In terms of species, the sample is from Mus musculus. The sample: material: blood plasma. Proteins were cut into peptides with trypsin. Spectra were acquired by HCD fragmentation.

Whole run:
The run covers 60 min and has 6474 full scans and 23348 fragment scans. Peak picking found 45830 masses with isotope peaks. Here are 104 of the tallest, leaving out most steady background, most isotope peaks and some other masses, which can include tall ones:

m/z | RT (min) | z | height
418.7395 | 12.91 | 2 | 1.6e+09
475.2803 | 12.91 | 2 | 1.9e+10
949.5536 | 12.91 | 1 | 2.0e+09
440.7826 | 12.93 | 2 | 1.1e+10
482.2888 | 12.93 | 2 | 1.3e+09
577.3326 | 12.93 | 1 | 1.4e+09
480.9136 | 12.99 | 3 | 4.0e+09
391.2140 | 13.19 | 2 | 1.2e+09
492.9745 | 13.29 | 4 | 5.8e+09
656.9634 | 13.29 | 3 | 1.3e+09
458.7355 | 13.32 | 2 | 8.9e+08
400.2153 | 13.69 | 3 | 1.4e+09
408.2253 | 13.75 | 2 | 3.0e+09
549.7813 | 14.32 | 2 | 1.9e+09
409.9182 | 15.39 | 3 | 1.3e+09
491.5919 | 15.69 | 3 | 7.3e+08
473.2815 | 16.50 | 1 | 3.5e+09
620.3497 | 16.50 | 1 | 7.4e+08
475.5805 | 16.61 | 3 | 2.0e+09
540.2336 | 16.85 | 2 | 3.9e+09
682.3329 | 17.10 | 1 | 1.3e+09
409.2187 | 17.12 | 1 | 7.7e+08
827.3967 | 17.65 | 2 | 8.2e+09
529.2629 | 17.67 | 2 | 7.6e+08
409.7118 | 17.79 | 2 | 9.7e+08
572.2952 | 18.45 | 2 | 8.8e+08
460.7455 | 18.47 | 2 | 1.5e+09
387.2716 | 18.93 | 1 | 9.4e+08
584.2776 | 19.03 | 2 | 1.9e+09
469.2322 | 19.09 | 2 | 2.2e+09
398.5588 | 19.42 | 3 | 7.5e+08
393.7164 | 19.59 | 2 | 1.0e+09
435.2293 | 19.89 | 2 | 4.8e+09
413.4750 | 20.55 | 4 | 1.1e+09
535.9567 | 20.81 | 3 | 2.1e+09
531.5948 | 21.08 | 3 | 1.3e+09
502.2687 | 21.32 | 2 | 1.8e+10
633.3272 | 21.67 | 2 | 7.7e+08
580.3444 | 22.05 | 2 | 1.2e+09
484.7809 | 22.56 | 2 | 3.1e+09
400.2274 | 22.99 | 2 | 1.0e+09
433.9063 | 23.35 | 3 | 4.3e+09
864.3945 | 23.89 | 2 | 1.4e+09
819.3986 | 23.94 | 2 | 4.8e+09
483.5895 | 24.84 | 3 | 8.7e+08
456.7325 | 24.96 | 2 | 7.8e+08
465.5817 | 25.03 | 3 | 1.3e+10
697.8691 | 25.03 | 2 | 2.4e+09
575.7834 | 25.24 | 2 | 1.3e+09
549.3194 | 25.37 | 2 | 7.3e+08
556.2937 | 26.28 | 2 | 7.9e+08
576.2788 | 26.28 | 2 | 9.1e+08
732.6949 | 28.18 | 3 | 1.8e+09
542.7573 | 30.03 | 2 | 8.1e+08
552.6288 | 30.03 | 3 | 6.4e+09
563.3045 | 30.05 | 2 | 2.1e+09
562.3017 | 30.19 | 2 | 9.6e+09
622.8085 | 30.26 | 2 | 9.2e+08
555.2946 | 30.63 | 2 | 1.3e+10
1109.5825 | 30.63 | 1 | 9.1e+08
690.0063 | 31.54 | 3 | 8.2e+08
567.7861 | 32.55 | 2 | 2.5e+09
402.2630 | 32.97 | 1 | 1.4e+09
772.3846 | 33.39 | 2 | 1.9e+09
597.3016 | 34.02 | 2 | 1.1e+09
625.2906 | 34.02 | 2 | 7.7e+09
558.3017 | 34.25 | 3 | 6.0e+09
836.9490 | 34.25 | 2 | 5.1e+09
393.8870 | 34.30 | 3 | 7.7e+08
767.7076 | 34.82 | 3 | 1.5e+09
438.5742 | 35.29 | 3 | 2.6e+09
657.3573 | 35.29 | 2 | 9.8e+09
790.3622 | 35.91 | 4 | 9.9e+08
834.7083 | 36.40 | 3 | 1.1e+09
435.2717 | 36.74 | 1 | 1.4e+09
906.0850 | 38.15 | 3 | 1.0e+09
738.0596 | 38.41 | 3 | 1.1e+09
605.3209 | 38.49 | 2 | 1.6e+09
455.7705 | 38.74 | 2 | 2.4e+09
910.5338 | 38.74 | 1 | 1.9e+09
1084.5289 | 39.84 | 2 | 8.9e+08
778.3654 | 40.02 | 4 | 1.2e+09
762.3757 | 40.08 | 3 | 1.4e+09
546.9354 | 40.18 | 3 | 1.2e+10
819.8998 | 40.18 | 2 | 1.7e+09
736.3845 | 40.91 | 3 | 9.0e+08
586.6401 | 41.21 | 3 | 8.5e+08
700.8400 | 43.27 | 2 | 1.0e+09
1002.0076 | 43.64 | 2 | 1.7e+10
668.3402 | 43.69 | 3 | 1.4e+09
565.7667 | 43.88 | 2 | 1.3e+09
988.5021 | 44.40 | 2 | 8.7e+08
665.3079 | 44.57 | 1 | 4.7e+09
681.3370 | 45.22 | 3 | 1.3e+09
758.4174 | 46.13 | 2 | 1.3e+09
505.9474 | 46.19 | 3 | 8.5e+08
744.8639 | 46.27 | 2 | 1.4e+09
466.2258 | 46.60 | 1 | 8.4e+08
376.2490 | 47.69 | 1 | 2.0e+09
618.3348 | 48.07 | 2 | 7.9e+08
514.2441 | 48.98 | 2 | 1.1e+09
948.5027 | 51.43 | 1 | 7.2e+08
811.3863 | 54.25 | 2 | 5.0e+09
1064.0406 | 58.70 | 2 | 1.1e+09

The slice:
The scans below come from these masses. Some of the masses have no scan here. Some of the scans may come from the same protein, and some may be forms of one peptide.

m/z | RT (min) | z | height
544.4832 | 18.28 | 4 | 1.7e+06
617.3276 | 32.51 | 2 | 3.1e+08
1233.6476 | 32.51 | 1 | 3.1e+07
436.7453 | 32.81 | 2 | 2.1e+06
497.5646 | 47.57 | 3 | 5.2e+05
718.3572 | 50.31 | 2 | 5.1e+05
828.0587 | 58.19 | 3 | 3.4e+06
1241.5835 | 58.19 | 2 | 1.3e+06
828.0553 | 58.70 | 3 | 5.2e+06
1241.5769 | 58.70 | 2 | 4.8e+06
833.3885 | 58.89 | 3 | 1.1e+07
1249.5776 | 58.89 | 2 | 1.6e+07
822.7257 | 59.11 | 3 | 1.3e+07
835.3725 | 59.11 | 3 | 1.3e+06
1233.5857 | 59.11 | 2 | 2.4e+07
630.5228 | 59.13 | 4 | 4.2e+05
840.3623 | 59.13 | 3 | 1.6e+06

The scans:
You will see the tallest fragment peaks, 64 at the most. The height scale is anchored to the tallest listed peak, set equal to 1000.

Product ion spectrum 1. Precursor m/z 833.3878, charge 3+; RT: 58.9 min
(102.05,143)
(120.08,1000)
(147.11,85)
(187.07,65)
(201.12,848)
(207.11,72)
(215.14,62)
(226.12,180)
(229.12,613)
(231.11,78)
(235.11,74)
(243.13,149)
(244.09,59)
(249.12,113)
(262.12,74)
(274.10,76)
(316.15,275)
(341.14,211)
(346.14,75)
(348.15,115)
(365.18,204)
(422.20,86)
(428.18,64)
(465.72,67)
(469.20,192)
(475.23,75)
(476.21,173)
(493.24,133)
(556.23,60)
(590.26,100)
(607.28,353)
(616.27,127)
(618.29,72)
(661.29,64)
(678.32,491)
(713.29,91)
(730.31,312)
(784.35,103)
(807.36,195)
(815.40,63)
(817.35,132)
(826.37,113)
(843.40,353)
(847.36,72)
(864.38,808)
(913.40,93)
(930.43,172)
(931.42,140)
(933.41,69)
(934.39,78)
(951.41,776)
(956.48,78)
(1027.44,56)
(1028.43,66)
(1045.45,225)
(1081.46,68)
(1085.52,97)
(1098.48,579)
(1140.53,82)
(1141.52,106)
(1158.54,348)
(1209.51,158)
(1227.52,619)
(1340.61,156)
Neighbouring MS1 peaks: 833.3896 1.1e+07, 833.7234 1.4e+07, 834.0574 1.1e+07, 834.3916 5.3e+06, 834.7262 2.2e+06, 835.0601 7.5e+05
Matched peaks: 147.11: y1+, 365.18: y2+, 493.24: y3+, 607.28: y4+, 678.32: y5+, 807.36: y6+, 864.38: y7+, 951.41: y8+, 476.21: y8++, 1098.48: y9+, 1227.52: y10+, 1340.61: y11+, 229.12: b2+, 316.15: b3+, 784.35: b7+, 931.42: b8+, 1045.45: b9+, 1158.54: b10+, 348.15: y2-NH3+, 475.23: y3-H2O+, 590.26: y4-NH3+, 661.29: y5-NH3+, 847.36: y7-NH3+, 933.41: y8-H2O+, 934.39: y8-NH3+, 1081.46: y9-NH3+, 1209.51: y10-H2O+, 913.40: b8-H2O+, 1027.44: b9-H2O+, 1028.43: b9-NH3+, 1140.53: b10-H2O+, 1141.52: b10-NH3+, 201.12: a2+, 187.07: GE internal, 207.11: FS-CO internal, 215.14: IE-CO internal, 226.12: PQ internal, 235.11: FS internal, 243.13: IE internal, 244.09: QD internal, 262.12: FN internal, 274.10: SGE internal, 341.14: PQD internal, 428.18: SPQD internal, 469.20: PQDQ internal, 616.27: PQDQF internal, 730.31: PQDQFN internal, 102.05: immonium E, 120.08: immonium F
Match: DLSPQDQFNLIEFSGEANQW[Dioxidation]K - 90%

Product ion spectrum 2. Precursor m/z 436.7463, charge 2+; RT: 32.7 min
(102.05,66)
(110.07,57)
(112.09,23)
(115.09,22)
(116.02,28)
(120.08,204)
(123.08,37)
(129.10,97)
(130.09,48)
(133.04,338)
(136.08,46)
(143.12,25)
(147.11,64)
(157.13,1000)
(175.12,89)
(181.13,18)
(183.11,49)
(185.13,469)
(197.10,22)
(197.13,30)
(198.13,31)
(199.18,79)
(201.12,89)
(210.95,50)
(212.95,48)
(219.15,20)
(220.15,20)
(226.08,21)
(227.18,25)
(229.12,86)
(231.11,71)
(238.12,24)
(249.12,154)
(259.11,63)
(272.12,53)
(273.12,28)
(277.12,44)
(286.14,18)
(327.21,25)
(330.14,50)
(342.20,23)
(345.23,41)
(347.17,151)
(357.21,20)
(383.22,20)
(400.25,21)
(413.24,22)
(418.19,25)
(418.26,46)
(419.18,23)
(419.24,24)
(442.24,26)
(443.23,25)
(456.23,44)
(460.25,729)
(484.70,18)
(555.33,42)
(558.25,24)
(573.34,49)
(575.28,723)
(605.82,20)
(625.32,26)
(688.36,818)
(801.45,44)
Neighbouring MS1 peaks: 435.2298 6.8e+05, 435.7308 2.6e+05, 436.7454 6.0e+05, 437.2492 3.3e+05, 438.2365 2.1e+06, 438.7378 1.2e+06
Matched peaks: 175.12: y1+, 347.17: y2+, 460.25: y3+, 573.34: y4+, 801.45: y6+, 413.24: b4+, 330.14: y2-NH3+, 442.24: y3-H2O+, 443.23: y3-NH3+, 555.33: y4-H2O+, 143.12: a2+, 102.05: immonium E, 112.09: immonium R-NH3
Match: AVELLD[Carbamidomethyl]R - 90%

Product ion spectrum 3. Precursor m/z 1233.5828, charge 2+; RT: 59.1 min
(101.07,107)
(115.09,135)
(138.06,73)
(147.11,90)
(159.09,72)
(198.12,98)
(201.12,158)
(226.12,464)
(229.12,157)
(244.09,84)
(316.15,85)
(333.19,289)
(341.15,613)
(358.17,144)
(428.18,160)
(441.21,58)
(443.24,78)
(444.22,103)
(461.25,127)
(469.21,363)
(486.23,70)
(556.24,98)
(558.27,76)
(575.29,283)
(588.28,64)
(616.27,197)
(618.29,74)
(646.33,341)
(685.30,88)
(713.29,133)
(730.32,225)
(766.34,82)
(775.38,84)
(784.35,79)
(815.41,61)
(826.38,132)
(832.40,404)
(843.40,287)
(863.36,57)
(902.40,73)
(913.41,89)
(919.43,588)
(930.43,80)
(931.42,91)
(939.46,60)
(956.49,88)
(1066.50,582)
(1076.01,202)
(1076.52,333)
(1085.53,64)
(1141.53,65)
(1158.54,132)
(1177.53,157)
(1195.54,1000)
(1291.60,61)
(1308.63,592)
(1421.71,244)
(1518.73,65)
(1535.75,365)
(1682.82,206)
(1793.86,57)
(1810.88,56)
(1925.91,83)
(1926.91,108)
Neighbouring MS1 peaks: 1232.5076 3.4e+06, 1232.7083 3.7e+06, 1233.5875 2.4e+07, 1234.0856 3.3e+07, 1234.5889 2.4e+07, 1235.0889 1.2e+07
Compared with scan 1, this peptide measures about 31.99 Da lighter. Recurring here: scan 1's b2+, b3+, b7+, b8+, b10+ and y1+. Moved by the same mass: scan 1's y2+ to 333.19, y3+ to 461.25, y4+ to 575.29, y5+ to 646.33, y6+ to 775.38.
Matched peaks: 147.11: y1+, 333.19: y2+, 461.25: y3+, 575.29: y4+, 646.33: y5+, 775.38: y6+, 832.40: y7+, 919.43: y8+, 1066.50: y9+, 1195.54: y10+, 1308.63: y11+, 1421.71: y12+, 1535.75: y13+, 1682.82: y14+, 1810.88: y15+, 1925.91: y16+, 1076.01: y18++, 229.12: b2+, 316.15: b3+, 784.35: b7+, 931.42: b8+, 1158.54: b10+, 443.24: y3-H2O+, 444.22: y3-NH3+, 558.27: y4-NH3+, 902.40: y8-NH3+, 1177.53: y10-H2O+, 1291.60: y11-NH3+, 1518.73: y13-NH3+, 1793.86: y15-NH3+, 766.34: b7-H2O+, 913.41: b8-H2O+, 1141.53: b10-NH3+, 201.12: a2+, 198.12: PQ-CO internal, 226.12: PQ internal, 244.09: QD internal, 341.15: PQD internal, 428.18: SPQD internal, 469.21: PQDQ internal, 616.27: PQDQF internal, 730.32: PQDQFN internal, 101.07: immonium Q, 159.09: immonium W, 1076.52: y18++ isotope, 1926.91: y16+ isotope
Match: DLSPQDQFNLIEFSGEANQWK - 99%

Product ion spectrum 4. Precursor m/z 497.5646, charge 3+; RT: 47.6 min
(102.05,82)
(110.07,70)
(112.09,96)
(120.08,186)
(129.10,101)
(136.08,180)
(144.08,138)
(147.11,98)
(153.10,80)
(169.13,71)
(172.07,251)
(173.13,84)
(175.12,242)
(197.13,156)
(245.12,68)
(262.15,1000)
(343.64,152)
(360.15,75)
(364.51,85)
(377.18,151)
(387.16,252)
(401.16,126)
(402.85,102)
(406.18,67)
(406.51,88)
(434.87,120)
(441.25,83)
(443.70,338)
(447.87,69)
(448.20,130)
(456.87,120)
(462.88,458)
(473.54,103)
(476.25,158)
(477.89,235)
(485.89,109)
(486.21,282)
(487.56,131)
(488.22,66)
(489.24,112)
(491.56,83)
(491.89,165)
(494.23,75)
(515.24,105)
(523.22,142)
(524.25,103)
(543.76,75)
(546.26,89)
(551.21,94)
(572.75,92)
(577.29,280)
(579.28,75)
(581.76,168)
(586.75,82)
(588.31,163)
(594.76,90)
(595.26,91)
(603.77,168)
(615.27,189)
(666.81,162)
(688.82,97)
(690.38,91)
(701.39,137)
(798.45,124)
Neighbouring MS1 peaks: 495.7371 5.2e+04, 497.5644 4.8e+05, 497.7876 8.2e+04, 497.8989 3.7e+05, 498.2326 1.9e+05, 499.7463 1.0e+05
Matched peaks: 175.12: y1+, 262.15: y2+, 377.18: y3+, 476.25: y4+, 577.29: y5+, 690.38: y6+, 603.77: y10++, 402.85: y10+++, 688.82: y12++, 172.07: b2+, 551.21: b5+, 245.12: y2-NH3+, 360.15: y3-NH3+, 594.76: y10-H2O++, 595.26: y10-NH3++, 144.08: a2+, 523.22: a5+, 491.56: p-H2O+++, 491.89: p-NH3+++, 112.09: immonium R-NH3, 136.08: immonium Y
Match: NGIDIYSLTVDSR with a calcium ion in place of two protons (+37.947 Da); the site is not settled - 90%

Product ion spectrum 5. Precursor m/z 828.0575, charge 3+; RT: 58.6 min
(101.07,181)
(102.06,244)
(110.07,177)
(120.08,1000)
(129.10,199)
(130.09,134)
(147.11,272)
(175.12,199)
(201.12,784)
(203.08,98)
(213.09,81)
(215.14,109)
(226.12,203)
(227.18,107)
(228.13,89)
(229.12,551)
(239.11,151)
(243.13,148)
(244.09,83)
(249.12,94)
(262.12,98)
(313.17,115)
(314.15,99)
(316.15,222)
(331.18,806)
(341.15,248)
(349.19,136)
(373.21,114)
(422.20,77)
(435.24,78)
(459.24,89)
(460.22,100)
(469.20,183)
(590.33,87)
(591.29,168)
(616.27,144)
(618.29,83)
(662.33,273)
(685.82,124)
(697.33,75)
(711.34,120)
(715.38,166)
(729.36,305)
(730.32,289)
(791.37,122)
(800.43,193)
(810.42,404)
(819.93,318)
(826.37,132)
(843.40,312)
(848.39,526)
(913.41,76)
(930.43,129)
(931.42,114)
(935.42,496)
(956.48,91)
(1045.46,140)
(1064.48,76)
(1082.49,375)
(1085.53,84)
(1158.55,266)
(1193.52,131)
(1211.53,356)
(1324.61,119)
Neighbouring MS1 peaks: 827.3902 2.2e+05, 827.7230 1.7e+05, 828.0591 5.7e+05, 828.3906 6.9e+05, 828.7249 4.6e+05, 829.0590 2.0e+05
Compared with scan 3, this peptide measures about 16.00 Da heavier. Shared peaks include scan 3's b2+, b3+, b8+, b10+ and y1+. Shifted by that mass: scan 3's y2+ to 349.19, y4+ to 591.29, y5+ to 662.33, y6+ to 791.37, y7+ to 848.39.
Matched peaks: 147.11: y1+, 349.19: y2+, 591.29: y4+, 662.33: y5+, 791.37: y6+, 848.39: y7+, 935.42: y8+, 1082.49: y9+, 1211.53: y10+, 1324.61: y11+, 229.12: b2+, 316.15: b3+, 931.42: b8+, 1045.46: b9+, 1158.55: b10+, 129.10: y1-H2O+, 130.09: y1-NH3+, 331.18: y2-H2O+, 459.24: y3-H2O+, 460.22: y3-NH3+, 1064.48: y9-H2O+, 1193.52: y10-H2O+, 913.41: b8-H2O+, 201.12: a2+, 215.14: IE-CO internal, 226.12: PQ internal, 227.18: LI internal, 228.13: NL internal, 243.13: IE internal, 244.09: QD internal, 262.12: FN internal, 314.15: ANQ internal, 341.15: PQD internal, 469.20: PQDQ internal, 616.27: PQDQF internal, 730.32: PQDQFN internal, 101.07: immonium Q, 102.06: immonium E, 120.08: immonium F
Match: DLSPQDQFNLIEFSGEANQW[Oxidation]K - 90%

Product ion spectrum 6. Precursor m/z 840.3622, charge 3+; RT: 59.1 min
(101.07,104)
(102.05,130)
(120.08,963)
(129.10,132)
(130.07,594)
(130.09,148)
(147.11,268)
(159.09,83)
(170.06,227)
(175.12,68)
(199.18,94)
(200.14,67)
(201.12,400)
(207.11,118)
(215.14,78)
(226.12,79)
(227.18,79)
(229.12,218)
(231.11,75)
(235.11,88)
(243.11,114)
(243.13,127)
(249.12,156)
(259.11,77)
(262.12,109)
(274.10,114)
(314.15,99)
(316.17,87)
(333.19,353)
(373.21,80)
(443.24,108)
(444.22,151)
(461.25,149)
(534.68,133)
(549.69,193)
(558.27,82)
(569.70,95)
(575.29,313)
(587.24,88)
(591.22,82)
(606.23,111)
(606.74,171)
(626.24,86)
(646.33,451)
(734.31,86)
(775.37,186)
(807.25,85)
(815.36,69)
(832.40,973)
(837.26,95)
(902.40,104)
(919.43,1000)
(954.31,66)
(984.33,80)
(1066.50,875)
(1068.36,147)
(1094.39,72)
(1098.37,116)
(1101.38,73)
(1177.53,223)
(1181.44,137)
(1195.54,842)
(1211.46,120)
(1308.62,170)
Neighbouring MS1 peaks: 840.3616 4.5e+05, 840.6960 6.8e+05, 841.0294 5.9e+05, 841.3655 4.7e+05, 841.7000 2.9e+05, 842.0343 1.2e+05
Relative to scan 3, the neutral mass is about 52.91 Da heavier. Recurring here: scan 3's y4+, y5+, y6+, y7+, y8+, y9+, y10+ and y11+. Moved by the same mass: scan 3's b7+ to 837.26, b8+ to 984.33, b10+ to 1211.46.
Matched peaks: 147.11: y1+, 333.19: y2+, 461.25: y3+, 575.29: y4+, 646.33: y5+, 775.37: y6+, 832.40: y7+, 919.43: y8+, 1066.50: y9+, 1195.54: y10+, 1308.62: y11+, 229.12: b2+, 837.26: b7+, 984.33: b8+, 1098.37: b9+, 1211.46: b10+, 129.10: y1-H2O+, 130.09: y1-NH3+, 316.17: y2-NH3+, 443.24: y3-H2O+, 444.22: y3-NH3+, 558.27: y4-NH3+, 815.36: y7-NH3+, 902.40: y8-NH3+, 1177.53: y10-H2O+, 201.12: a2+, 199.18: LI-CO internal, 207.11: FS-CO internal, 215.14: IE-CO internal, 226.12: PQ internal, 227.18: LI internal, 235.11: FS internal, 243.11: NQ internal, 243.13: IE internal, 262.12: FN internal, 274.10: SGE internal, 314.15: ANQ internal, 101.07: immonium Q, 102.05: immonium E, 120.08: immonium F, 159.09: immonium W
Match: DLSPQDQFNLIEFSGEANQWK, carrying an iron(III) ion in place of three protons (+52.911 Da) at an undetermined site - 90%

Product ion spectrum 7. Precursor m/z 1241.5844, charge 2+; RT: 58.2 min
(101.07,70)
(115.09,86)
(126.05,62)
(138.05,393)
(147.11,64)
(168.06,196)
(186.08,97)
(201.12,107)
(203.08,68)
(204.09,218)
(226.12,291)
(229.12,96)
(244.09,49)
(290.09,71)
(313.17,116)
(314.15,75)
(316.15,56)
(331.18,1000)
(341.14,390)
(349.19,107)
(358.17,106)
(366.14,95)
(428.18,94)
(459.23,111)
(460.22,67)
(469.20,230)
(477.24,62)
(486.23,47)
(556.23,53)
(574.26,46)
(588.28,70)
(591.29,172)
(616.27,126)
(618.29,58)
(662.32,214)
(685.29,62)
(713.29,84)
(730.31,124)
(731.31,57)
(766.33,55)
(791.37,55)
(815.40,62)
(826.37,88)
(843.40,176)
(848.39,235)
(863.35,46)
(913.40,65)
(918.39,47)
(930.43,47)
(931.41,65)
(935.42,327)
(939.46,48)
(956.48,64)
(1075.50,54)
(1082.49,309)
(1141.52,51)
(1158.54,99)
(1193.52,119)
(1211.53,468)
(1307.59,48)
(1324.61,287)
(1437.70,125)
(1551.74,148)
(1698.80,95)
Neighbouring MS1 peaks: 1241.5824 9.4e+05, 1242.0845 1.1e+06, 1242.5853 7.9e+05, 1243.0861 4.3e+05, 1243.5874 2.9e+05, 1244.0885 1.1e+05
The same neutral mass as scan 5, in a different charge state and at about the same time. The peaks in common include that scan's y4+, y5+, y6+, y7+, y8+, y9+, y10+ and y11+.
Matched peaks: 147.11: y1+, 349.19: y2+, 477.24: y3+, 591.29: y4+, 662.32: y5+, 791.37: y6+, 848.39: y7+, 935.42: y8+, 1082.49: y9+, 1211.53: y10+, 1324.61: y11+, 1437.70: y12+, 1551.74: y13+, 1698.80: y14+, 229.12: b2+, 316.15: b3+, 931.41: b8+, 1158.54: b10+, 331.18: y2-H2O+, 459.23: y3-H2O+, 460.22: y3-NH3+, 574.26: y4-NH3+, 918.39: y8-NH3+, 1193.52: y10-H2O+, 1307.59: y11-NH3+, 1075.50: y18-NH3++, 766.33: b7-H2O+, 913.40: b8-H2O+, 1141.52: b10-NH3+, 201.12: a2+, 226.12: PQ internal, 244.09: QD internal, 341.14: PQD internal, 428.18: SPQD internal, 469.20: PQDQ internal, 616.27: PQDQF internal, 730.31: PQDQFN internal, 101.07: immonium Q
Match: DLSPQDQFNLIEFSGEANQW[Oxidation]K - 90%

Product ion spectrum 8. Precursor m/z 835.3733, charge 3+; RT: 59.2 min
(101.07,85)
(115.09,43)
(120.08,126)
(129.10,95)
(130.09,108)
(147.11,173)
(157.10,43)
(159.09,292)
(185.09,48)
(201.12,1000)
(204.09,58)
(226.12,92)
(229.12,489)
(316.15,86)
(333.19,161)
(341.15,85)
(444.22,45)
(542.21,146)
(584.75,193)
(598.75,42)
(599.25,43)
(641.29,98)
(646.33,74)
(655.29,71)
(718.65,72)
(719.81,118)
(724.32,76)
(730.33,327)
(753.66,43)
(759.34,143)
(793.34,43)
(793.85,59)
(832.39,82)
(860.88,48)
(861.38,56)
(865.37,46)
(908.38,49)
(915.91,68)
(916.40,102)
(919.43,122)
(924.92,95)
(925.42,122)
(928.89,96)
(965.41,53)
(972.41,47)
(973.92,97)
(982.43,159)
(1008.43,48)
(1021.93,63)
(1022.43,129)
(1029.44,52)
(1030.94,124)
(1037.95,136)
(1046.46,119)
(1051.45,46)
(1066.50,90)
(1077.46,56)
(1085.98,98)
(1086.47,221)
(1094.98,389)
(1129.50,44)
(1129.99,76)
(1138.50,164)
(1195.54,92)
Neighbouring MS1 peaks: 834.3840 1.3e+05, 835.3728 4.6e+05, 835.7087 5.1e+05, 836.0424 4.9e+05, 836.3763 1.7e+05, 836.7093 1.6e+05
Matched peaks: none
Match: none found

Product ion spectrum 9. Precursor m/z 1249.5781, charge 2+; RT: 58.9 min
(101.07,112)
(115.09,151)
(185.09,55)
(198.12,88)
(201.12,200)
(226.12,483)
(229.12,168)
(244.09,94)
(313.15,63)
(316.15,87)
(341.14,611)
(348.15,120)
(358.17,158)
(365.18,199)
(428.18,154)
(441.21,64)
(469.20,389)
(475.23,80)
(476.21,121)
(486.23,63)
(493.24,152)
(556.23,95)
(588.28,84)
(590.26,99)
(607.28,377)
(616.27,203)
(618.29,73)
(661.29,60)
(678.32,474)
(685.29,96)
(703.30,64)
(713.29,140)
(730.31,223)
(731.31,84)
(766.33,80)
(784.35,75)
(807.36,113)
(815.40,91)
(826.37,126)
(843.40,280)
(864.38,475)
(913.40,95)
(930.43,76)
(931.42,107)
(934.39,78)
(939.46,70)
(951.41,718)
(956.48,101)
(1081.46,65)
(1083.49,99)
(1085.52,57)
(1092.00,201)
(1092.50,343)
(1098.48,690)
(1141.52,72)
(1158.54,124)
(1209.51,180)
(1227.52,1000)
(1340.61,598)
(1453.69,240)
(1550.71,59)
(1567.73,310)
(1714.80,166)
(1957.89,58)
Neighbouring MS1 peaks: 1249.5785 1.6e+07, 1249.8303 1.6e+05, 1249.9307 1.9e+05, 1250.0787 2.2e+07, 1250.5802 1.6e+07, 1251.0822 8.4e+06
Same neutral mass as scan 1, at another charge and at about the same time. Shared peaks include that scan's y4+, y5+, y6+, y7+, y8+, y9+, y10+ and y11+.
Matched peaks: 365.18: y2+, 493.24: y3+, 607.28: y4+, 678.32: y5+, 807.36: y6+, 864.38: y7+, 951.41: y8+, 1098.48: y9+, 1227.52: y10+, 1340.61: y11+, 1453.69: y12+, 1567.73: y13+, 1714.80: y14+, 1957.89: y16+, 1092.00: y18++, 229.12: b2+, 316.15: b3+, 784.35: b7+, 931.42: b8+, 1158.54: b10+, 348.15: y2-NH3+, 475.23: y3-H2O+, 476.21: y3-NH3+, 590.26: y4-NH3+, 661.29: y5-NH3+, 934.39: y8-NH3+, 1081.46: y9-NH3+, 1209.51: y10-H2O+, 1550.71: y13-NH3+, 1083.49: y18-NH3++, 766.33: b7-H2O+, 913.40: b8-H2O+, 1141.52: b10-NH3+, 201.12: a2+, 185.09: SP internal, 198.12: PQ-CO internal, 226.12: PQ internal, 244.09: QD internal, 313.15: SPQ internal, 341.14: PQD internal, 428.18: SPQD internal, 469.20: PQDQ internal, 616.27: PQDQF internal, 730.31: PQDQFN internal, 101.07: immonium Q, 1092.50: y18++ isotope
Match: DLSPQDQFNLIEFSGEANQW[Dioxidation]K - 90%

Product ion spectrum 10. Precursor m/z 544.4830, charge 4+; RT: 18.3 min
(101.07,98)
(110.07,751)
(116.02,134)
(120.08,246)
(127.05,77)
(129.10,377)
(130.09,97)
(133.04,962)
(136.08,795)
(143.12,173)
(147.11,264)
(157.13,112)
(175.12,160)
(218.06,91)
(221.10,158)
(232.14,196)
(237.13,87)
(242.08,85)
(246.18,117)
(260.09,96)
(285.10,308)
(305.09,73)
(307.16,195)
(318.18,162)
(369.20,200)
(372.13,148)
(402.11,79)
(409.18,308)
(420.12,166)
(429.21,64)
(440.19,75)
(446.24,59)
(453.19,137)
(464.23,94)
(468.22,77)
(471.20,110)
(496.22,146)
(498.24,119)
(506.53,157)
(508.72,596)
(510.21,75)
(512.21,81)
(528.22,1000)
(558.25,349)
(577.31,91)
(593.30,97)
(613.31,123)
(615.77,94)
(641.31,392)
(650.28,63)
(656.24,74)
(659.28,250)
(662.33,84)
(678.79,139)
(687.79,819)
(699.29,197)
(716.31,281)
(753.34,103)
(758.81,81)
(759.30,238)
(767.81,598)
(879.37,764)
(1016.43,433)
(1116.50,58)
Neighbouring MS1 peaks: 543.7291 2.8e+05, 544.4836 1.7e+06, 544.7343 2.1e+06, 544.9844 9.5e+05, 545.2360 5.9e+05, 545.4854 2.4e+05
Matched peaks: 175.12: y1+, 232.14: y2+, 369.20: y3+, 498.24: y4+, 716.31: y5+, 879.37: y6+, 440.19: y6++, 1016.43: y7+, 508.72: y7++, 558.25: y8++, 615.77: y9++, 659.28: y10++, 687.79: y11++, 767.81: y12++, 512.21: y12+++, 285.10: b2+, 372.13: b3+, 471.20: b4+, 528.22: b5+, 641.31: b6+, 699.29: y5-NH3+, 650.28: y10-H2O++, 678.79: y11-H2O++, 758.81: y12-H2O++, 759.30: y12-NH3++, 221.10: b2-CH4SO+, 453.19: b4-H2O+, 464.23: b5-CH4SO+, 510.21: b5-H2O+, 577.31: b6-CH4SO+, 613.31: a6+, 218.06: C[Carbamidomethyl]G internal, 237.13: VH internal, 242.08: GSD-H2O internal, 260.09: GSD internal, 305.09: C[Carbamidomethyl]GS internal, 420.12: C[Carbamidomethyl]GSD internal, 110.07: immonium H, 133.04: immonium C(cam), 136.08: immonium Y
Match: M[Oxidation]HSVGIC[Carbamidomethyl]GSDVHYW[Dioxidation]EHGR - 85%

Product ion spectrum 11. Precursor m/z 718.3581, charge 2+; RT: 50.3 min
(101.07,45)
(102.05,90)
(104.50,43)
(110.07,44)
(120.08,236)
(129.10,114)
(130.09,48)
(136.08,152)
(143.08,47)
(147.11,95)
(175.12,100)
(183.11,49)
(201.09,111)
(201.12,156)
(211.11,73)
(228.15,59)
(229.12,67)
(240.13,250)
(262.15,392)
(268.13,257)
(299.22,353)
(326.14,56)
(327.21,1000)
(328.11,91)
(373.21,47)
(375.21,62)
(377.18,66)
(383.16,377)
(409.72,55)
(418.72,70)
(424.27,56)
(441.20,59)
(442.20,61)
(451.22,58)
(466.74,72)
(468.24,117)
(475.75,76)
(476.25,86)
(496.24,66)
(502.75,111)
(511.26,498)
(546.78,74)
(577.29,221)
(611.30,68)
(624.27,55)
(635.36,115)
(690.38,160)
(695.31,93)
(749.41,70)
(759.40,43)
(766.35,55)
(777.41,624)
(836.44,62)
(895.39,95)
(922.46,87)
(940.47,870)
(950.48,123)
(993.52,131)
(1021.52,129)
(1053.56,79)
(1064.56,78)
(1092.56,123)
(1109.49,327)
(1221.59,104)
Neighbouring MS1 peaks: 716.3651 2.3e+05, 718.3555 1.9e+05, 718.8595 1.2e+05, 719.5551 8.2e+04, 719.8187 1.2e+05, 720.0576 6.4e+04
Compared with scan 4, this peptide measures about 54.97 Da lighter. Recurring here: that scan's y1+, y2+, y3+, y4+, y5+ and y6+. Shifted by that mass: that scan's b5+ to 496.24.
Matched peaks: 175.12: y1+, 262.15: y2+, 377.18: y3+, 476.25: y4+, 577.29: y5+, 690.38: y6+, 777.41: y7+, 940.47: y8+, 1053.56: y9+, 268.13: b3+, 383.16: b4+, 496.24: b5+, 759.40: y7-H2O+, 922.46: y8-H2O+, 240.13: a3+, 468.24: a5+, 136.08: immonium Y
Match: N[Ammonia-loss]GIDIYSLTVDSR - 70%

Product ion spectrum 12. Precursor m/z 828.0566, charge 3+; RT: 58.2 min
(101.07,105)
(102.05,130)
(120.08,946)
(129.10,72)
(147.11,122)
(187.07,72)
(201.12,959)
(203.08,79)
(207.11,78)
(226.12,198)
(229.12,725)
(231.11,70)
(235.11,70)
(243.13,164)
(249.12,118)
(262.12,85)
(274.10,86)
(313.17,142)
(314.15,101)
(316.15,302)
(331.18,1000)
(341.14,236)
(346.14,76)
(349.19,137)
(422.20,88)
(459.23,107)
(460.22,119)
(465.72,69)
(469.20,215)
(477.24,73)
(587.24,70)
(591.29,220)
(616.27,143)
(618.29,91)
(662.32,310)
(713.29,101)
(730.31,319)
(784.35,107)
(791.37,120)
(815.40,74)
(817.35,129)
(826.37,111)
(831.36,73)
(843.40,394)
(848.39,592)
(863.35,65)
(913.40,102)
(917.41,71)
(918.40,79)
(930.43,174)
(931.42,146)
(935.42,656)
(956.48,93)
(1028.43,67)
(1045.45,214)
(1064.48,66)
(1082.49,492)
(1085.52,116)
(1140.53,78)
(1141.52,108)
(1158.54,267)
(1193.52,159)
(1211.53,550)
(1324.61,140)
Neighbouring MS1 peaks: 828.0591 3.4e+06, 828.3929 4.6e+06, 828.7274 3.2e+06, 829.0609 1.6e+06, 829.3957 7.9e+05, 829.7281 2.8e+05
The same precursor as scan 5 and at about the same time. The peaks in common include that scan's y4+, y5+, y6+, y7+, y8+, y9+, y10+ and y11+.
Matched peaks: 147.11: y1+, 349.19: y2+, 477.24: y3+, 591.29: y4+, 662.32: y5+, 791.37: y6+, 848.39: y7+, 935.42: y8+, 1082.49: y9+, 1211.53: y10+, 1324.61: y11+, 229.12: b2+, 316.15: b3+, 784.35: b7+, 931.42: b8+, 1045.45: b9+, 1158.54: b10+, 129.10: y1-H2O+, 331.18: y2-H2O+, 459.23: y3-H2O+, 460.22: y3-NH3+, 831.36: y7-NH3+, 917.41: y8-H2O+, 918.40: y8-NH3+, 1064.48: y9-H2O+, 1193.52: y10-H2O+, 913.40: b8-H2O+, 1028.43: b9-NH3+, 1140.53: b10-H2O+, 1141.52: b10-NH3+, 201.12: a2+, 187.07: GE internal, 207.11: FS-CO internal, 226.12: PQ internal, 235.11: FS internal, 243.13: IE internal, 262.12: FN internal, 274.10: SGE internal, 314.15: ANQ internal, 341.14: PQD internal, 469.20: PQDQ internal, 616.27: PQDQF internal, 730.31: PQDQFN internal, 101.07: immonium Q, 102.05: immonium E, 120.08: immonium F
Match: DLSPQDQFNLIEFSGEANQW[Oxidation]K - 90%

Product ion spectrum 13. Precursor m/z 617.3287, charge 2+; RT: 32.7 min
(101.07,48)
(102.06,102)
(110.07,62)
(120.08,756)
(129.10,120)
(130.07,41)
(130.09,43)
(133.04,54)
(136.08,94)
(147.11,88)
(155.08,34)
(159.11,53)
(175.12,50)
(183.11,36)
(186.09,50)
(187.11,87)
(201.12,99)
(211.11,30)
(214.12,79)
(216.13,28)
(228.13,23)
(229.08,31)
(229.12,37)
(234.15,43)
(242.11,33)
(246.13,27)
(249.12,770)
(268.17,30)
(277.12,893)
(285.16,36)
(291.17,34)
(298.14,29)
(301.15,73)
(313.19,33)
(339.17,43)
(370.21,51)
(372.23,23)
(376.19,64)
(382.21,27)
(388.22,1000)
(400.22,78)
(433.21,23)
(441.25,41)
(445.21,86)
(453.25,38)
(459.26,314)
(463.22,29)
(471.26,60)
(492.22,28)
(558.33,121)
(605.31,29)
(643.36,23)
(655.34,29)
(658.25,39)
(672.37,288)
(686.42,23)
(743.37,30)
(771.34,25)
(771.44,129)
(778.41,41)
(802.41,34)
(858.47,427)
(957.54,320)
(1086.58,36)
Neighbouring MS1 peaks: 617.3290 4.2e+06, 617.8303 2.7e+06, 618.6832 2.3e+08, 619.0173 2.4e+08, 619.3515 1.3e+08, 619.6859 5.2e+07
Matched peaks: 147.11: y1+, 234.15: y2+, 291.17: y3+, 388.22: y4+, 459.26: y5+, 558.33: y6+, 672.37: y7+, 771.44: y8+, 858.47: y9+, 957.54: y10+, 1086.58: y11+, 277.12: b2+, 376.19: b3+, 463.22: b4+, 129.10: y1-H2O+, 130.09: y1-NH3+, 216.13: y2-H2O+, 370.21: y4-H2O+, 441.25: y5-H2O+, 655.34: y7-NH3+, 445.21: b4-H2O+, 249.12: a2+, 155.08: PG internal, 159.11: VS-CO internal, 187.11: VS internal, 201.12: EV-CO internal, 211.11: EV-H2O internal, 214.12: VN internal, 229.12: EV internal, 242.11: PGS internal, 268.17: VAP internal, 285.16: NVA internal, 301.15: SVN internal, 313.19: VNV internal, 382.21: NVAP internal, 400.22: VSVN internal, 102.06: immonium E, 120.08: immonium F
Match: FEVSVNVAPGSK - 99%

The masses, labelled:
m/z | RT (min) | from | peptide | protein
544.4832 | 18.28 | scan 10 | M[Oxidation]HSVGIC[Carbamidomethyl]GSDVHYW[Dioxidation]EHGR | Sord
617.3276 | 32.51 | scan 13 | FEVSVNVAPGSK | Itih4
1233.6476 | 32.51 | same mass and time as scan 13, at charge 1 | FEVSVNVAPGSK | Itih4
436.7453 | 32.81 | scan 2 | AVELLD[Carbamidomethyl]R | Itih4 (or a close relative)
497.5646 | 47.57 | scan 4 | NGIDIYSLTVDSR with a calcium ion in place of two protons (+37.947 Da); the site is not settled | Itih4
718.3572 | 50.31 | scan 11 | N[Ammonia-loss]GIDIYSLTVDSR (uncertain) | Itih4, if the peptide is right
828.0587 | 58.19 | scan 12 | DLSPQDQFNLIEFSGEANQW[Oxidation]K | Itih4
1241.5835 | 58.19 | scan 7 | DLSPQDQFNLIEFSGEANQW[Oxidation]K | Itih4
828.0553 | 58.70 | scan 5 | DLSPQDQFNLIEFSGEANQW[Oxidation]K | Itih4
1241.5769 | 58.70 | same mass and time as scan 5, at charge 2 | DLSPQDQFNLIEFSGEANQW[Oxidation]K | Itih4
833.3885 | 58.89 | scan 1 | DLSPQDQFNLIEFSGEANQW[Dioxidation]K | Itih4
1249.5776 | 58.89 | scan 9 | DLSPQDQFNLIEFSGEANQW[Dioxidation]K | Itih4
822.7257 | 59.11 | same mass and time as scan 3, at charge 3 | DLSPQDQFNLIEFSGEANQWK | Itih4
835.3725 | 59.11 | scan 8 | unlabelled | -
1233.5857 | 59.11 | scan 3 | DLSPQDQFNLIEFSGEANQWK | Itih4
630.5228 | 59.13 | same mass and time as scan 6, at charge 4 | DLSPQDQFNLIEFSGEANQWK, carrying an iron(III) ion in place of three protons (+52.911 Da) at an undetermined site | Itih4
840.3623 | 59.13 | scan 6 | DLSPQDQFNLIEFSGEANQWK with an iron(III) ion in place of three protons (+52.911 Da) (unlocalised) | Itih4

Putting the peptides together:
- Scans 1, 2, 3, 4, 5, 6, 7, 9, 12 and 13: 4 peptides of Inter alpha-trypsin inhibitor, heavy chain 4 (Itih4, A6X935). These scans cover residues 31-43, 128-139, 303-323 and 359-365 of its 942 residues. 1 of the peptides could also come from a close relative. Scan 11 may belong here too.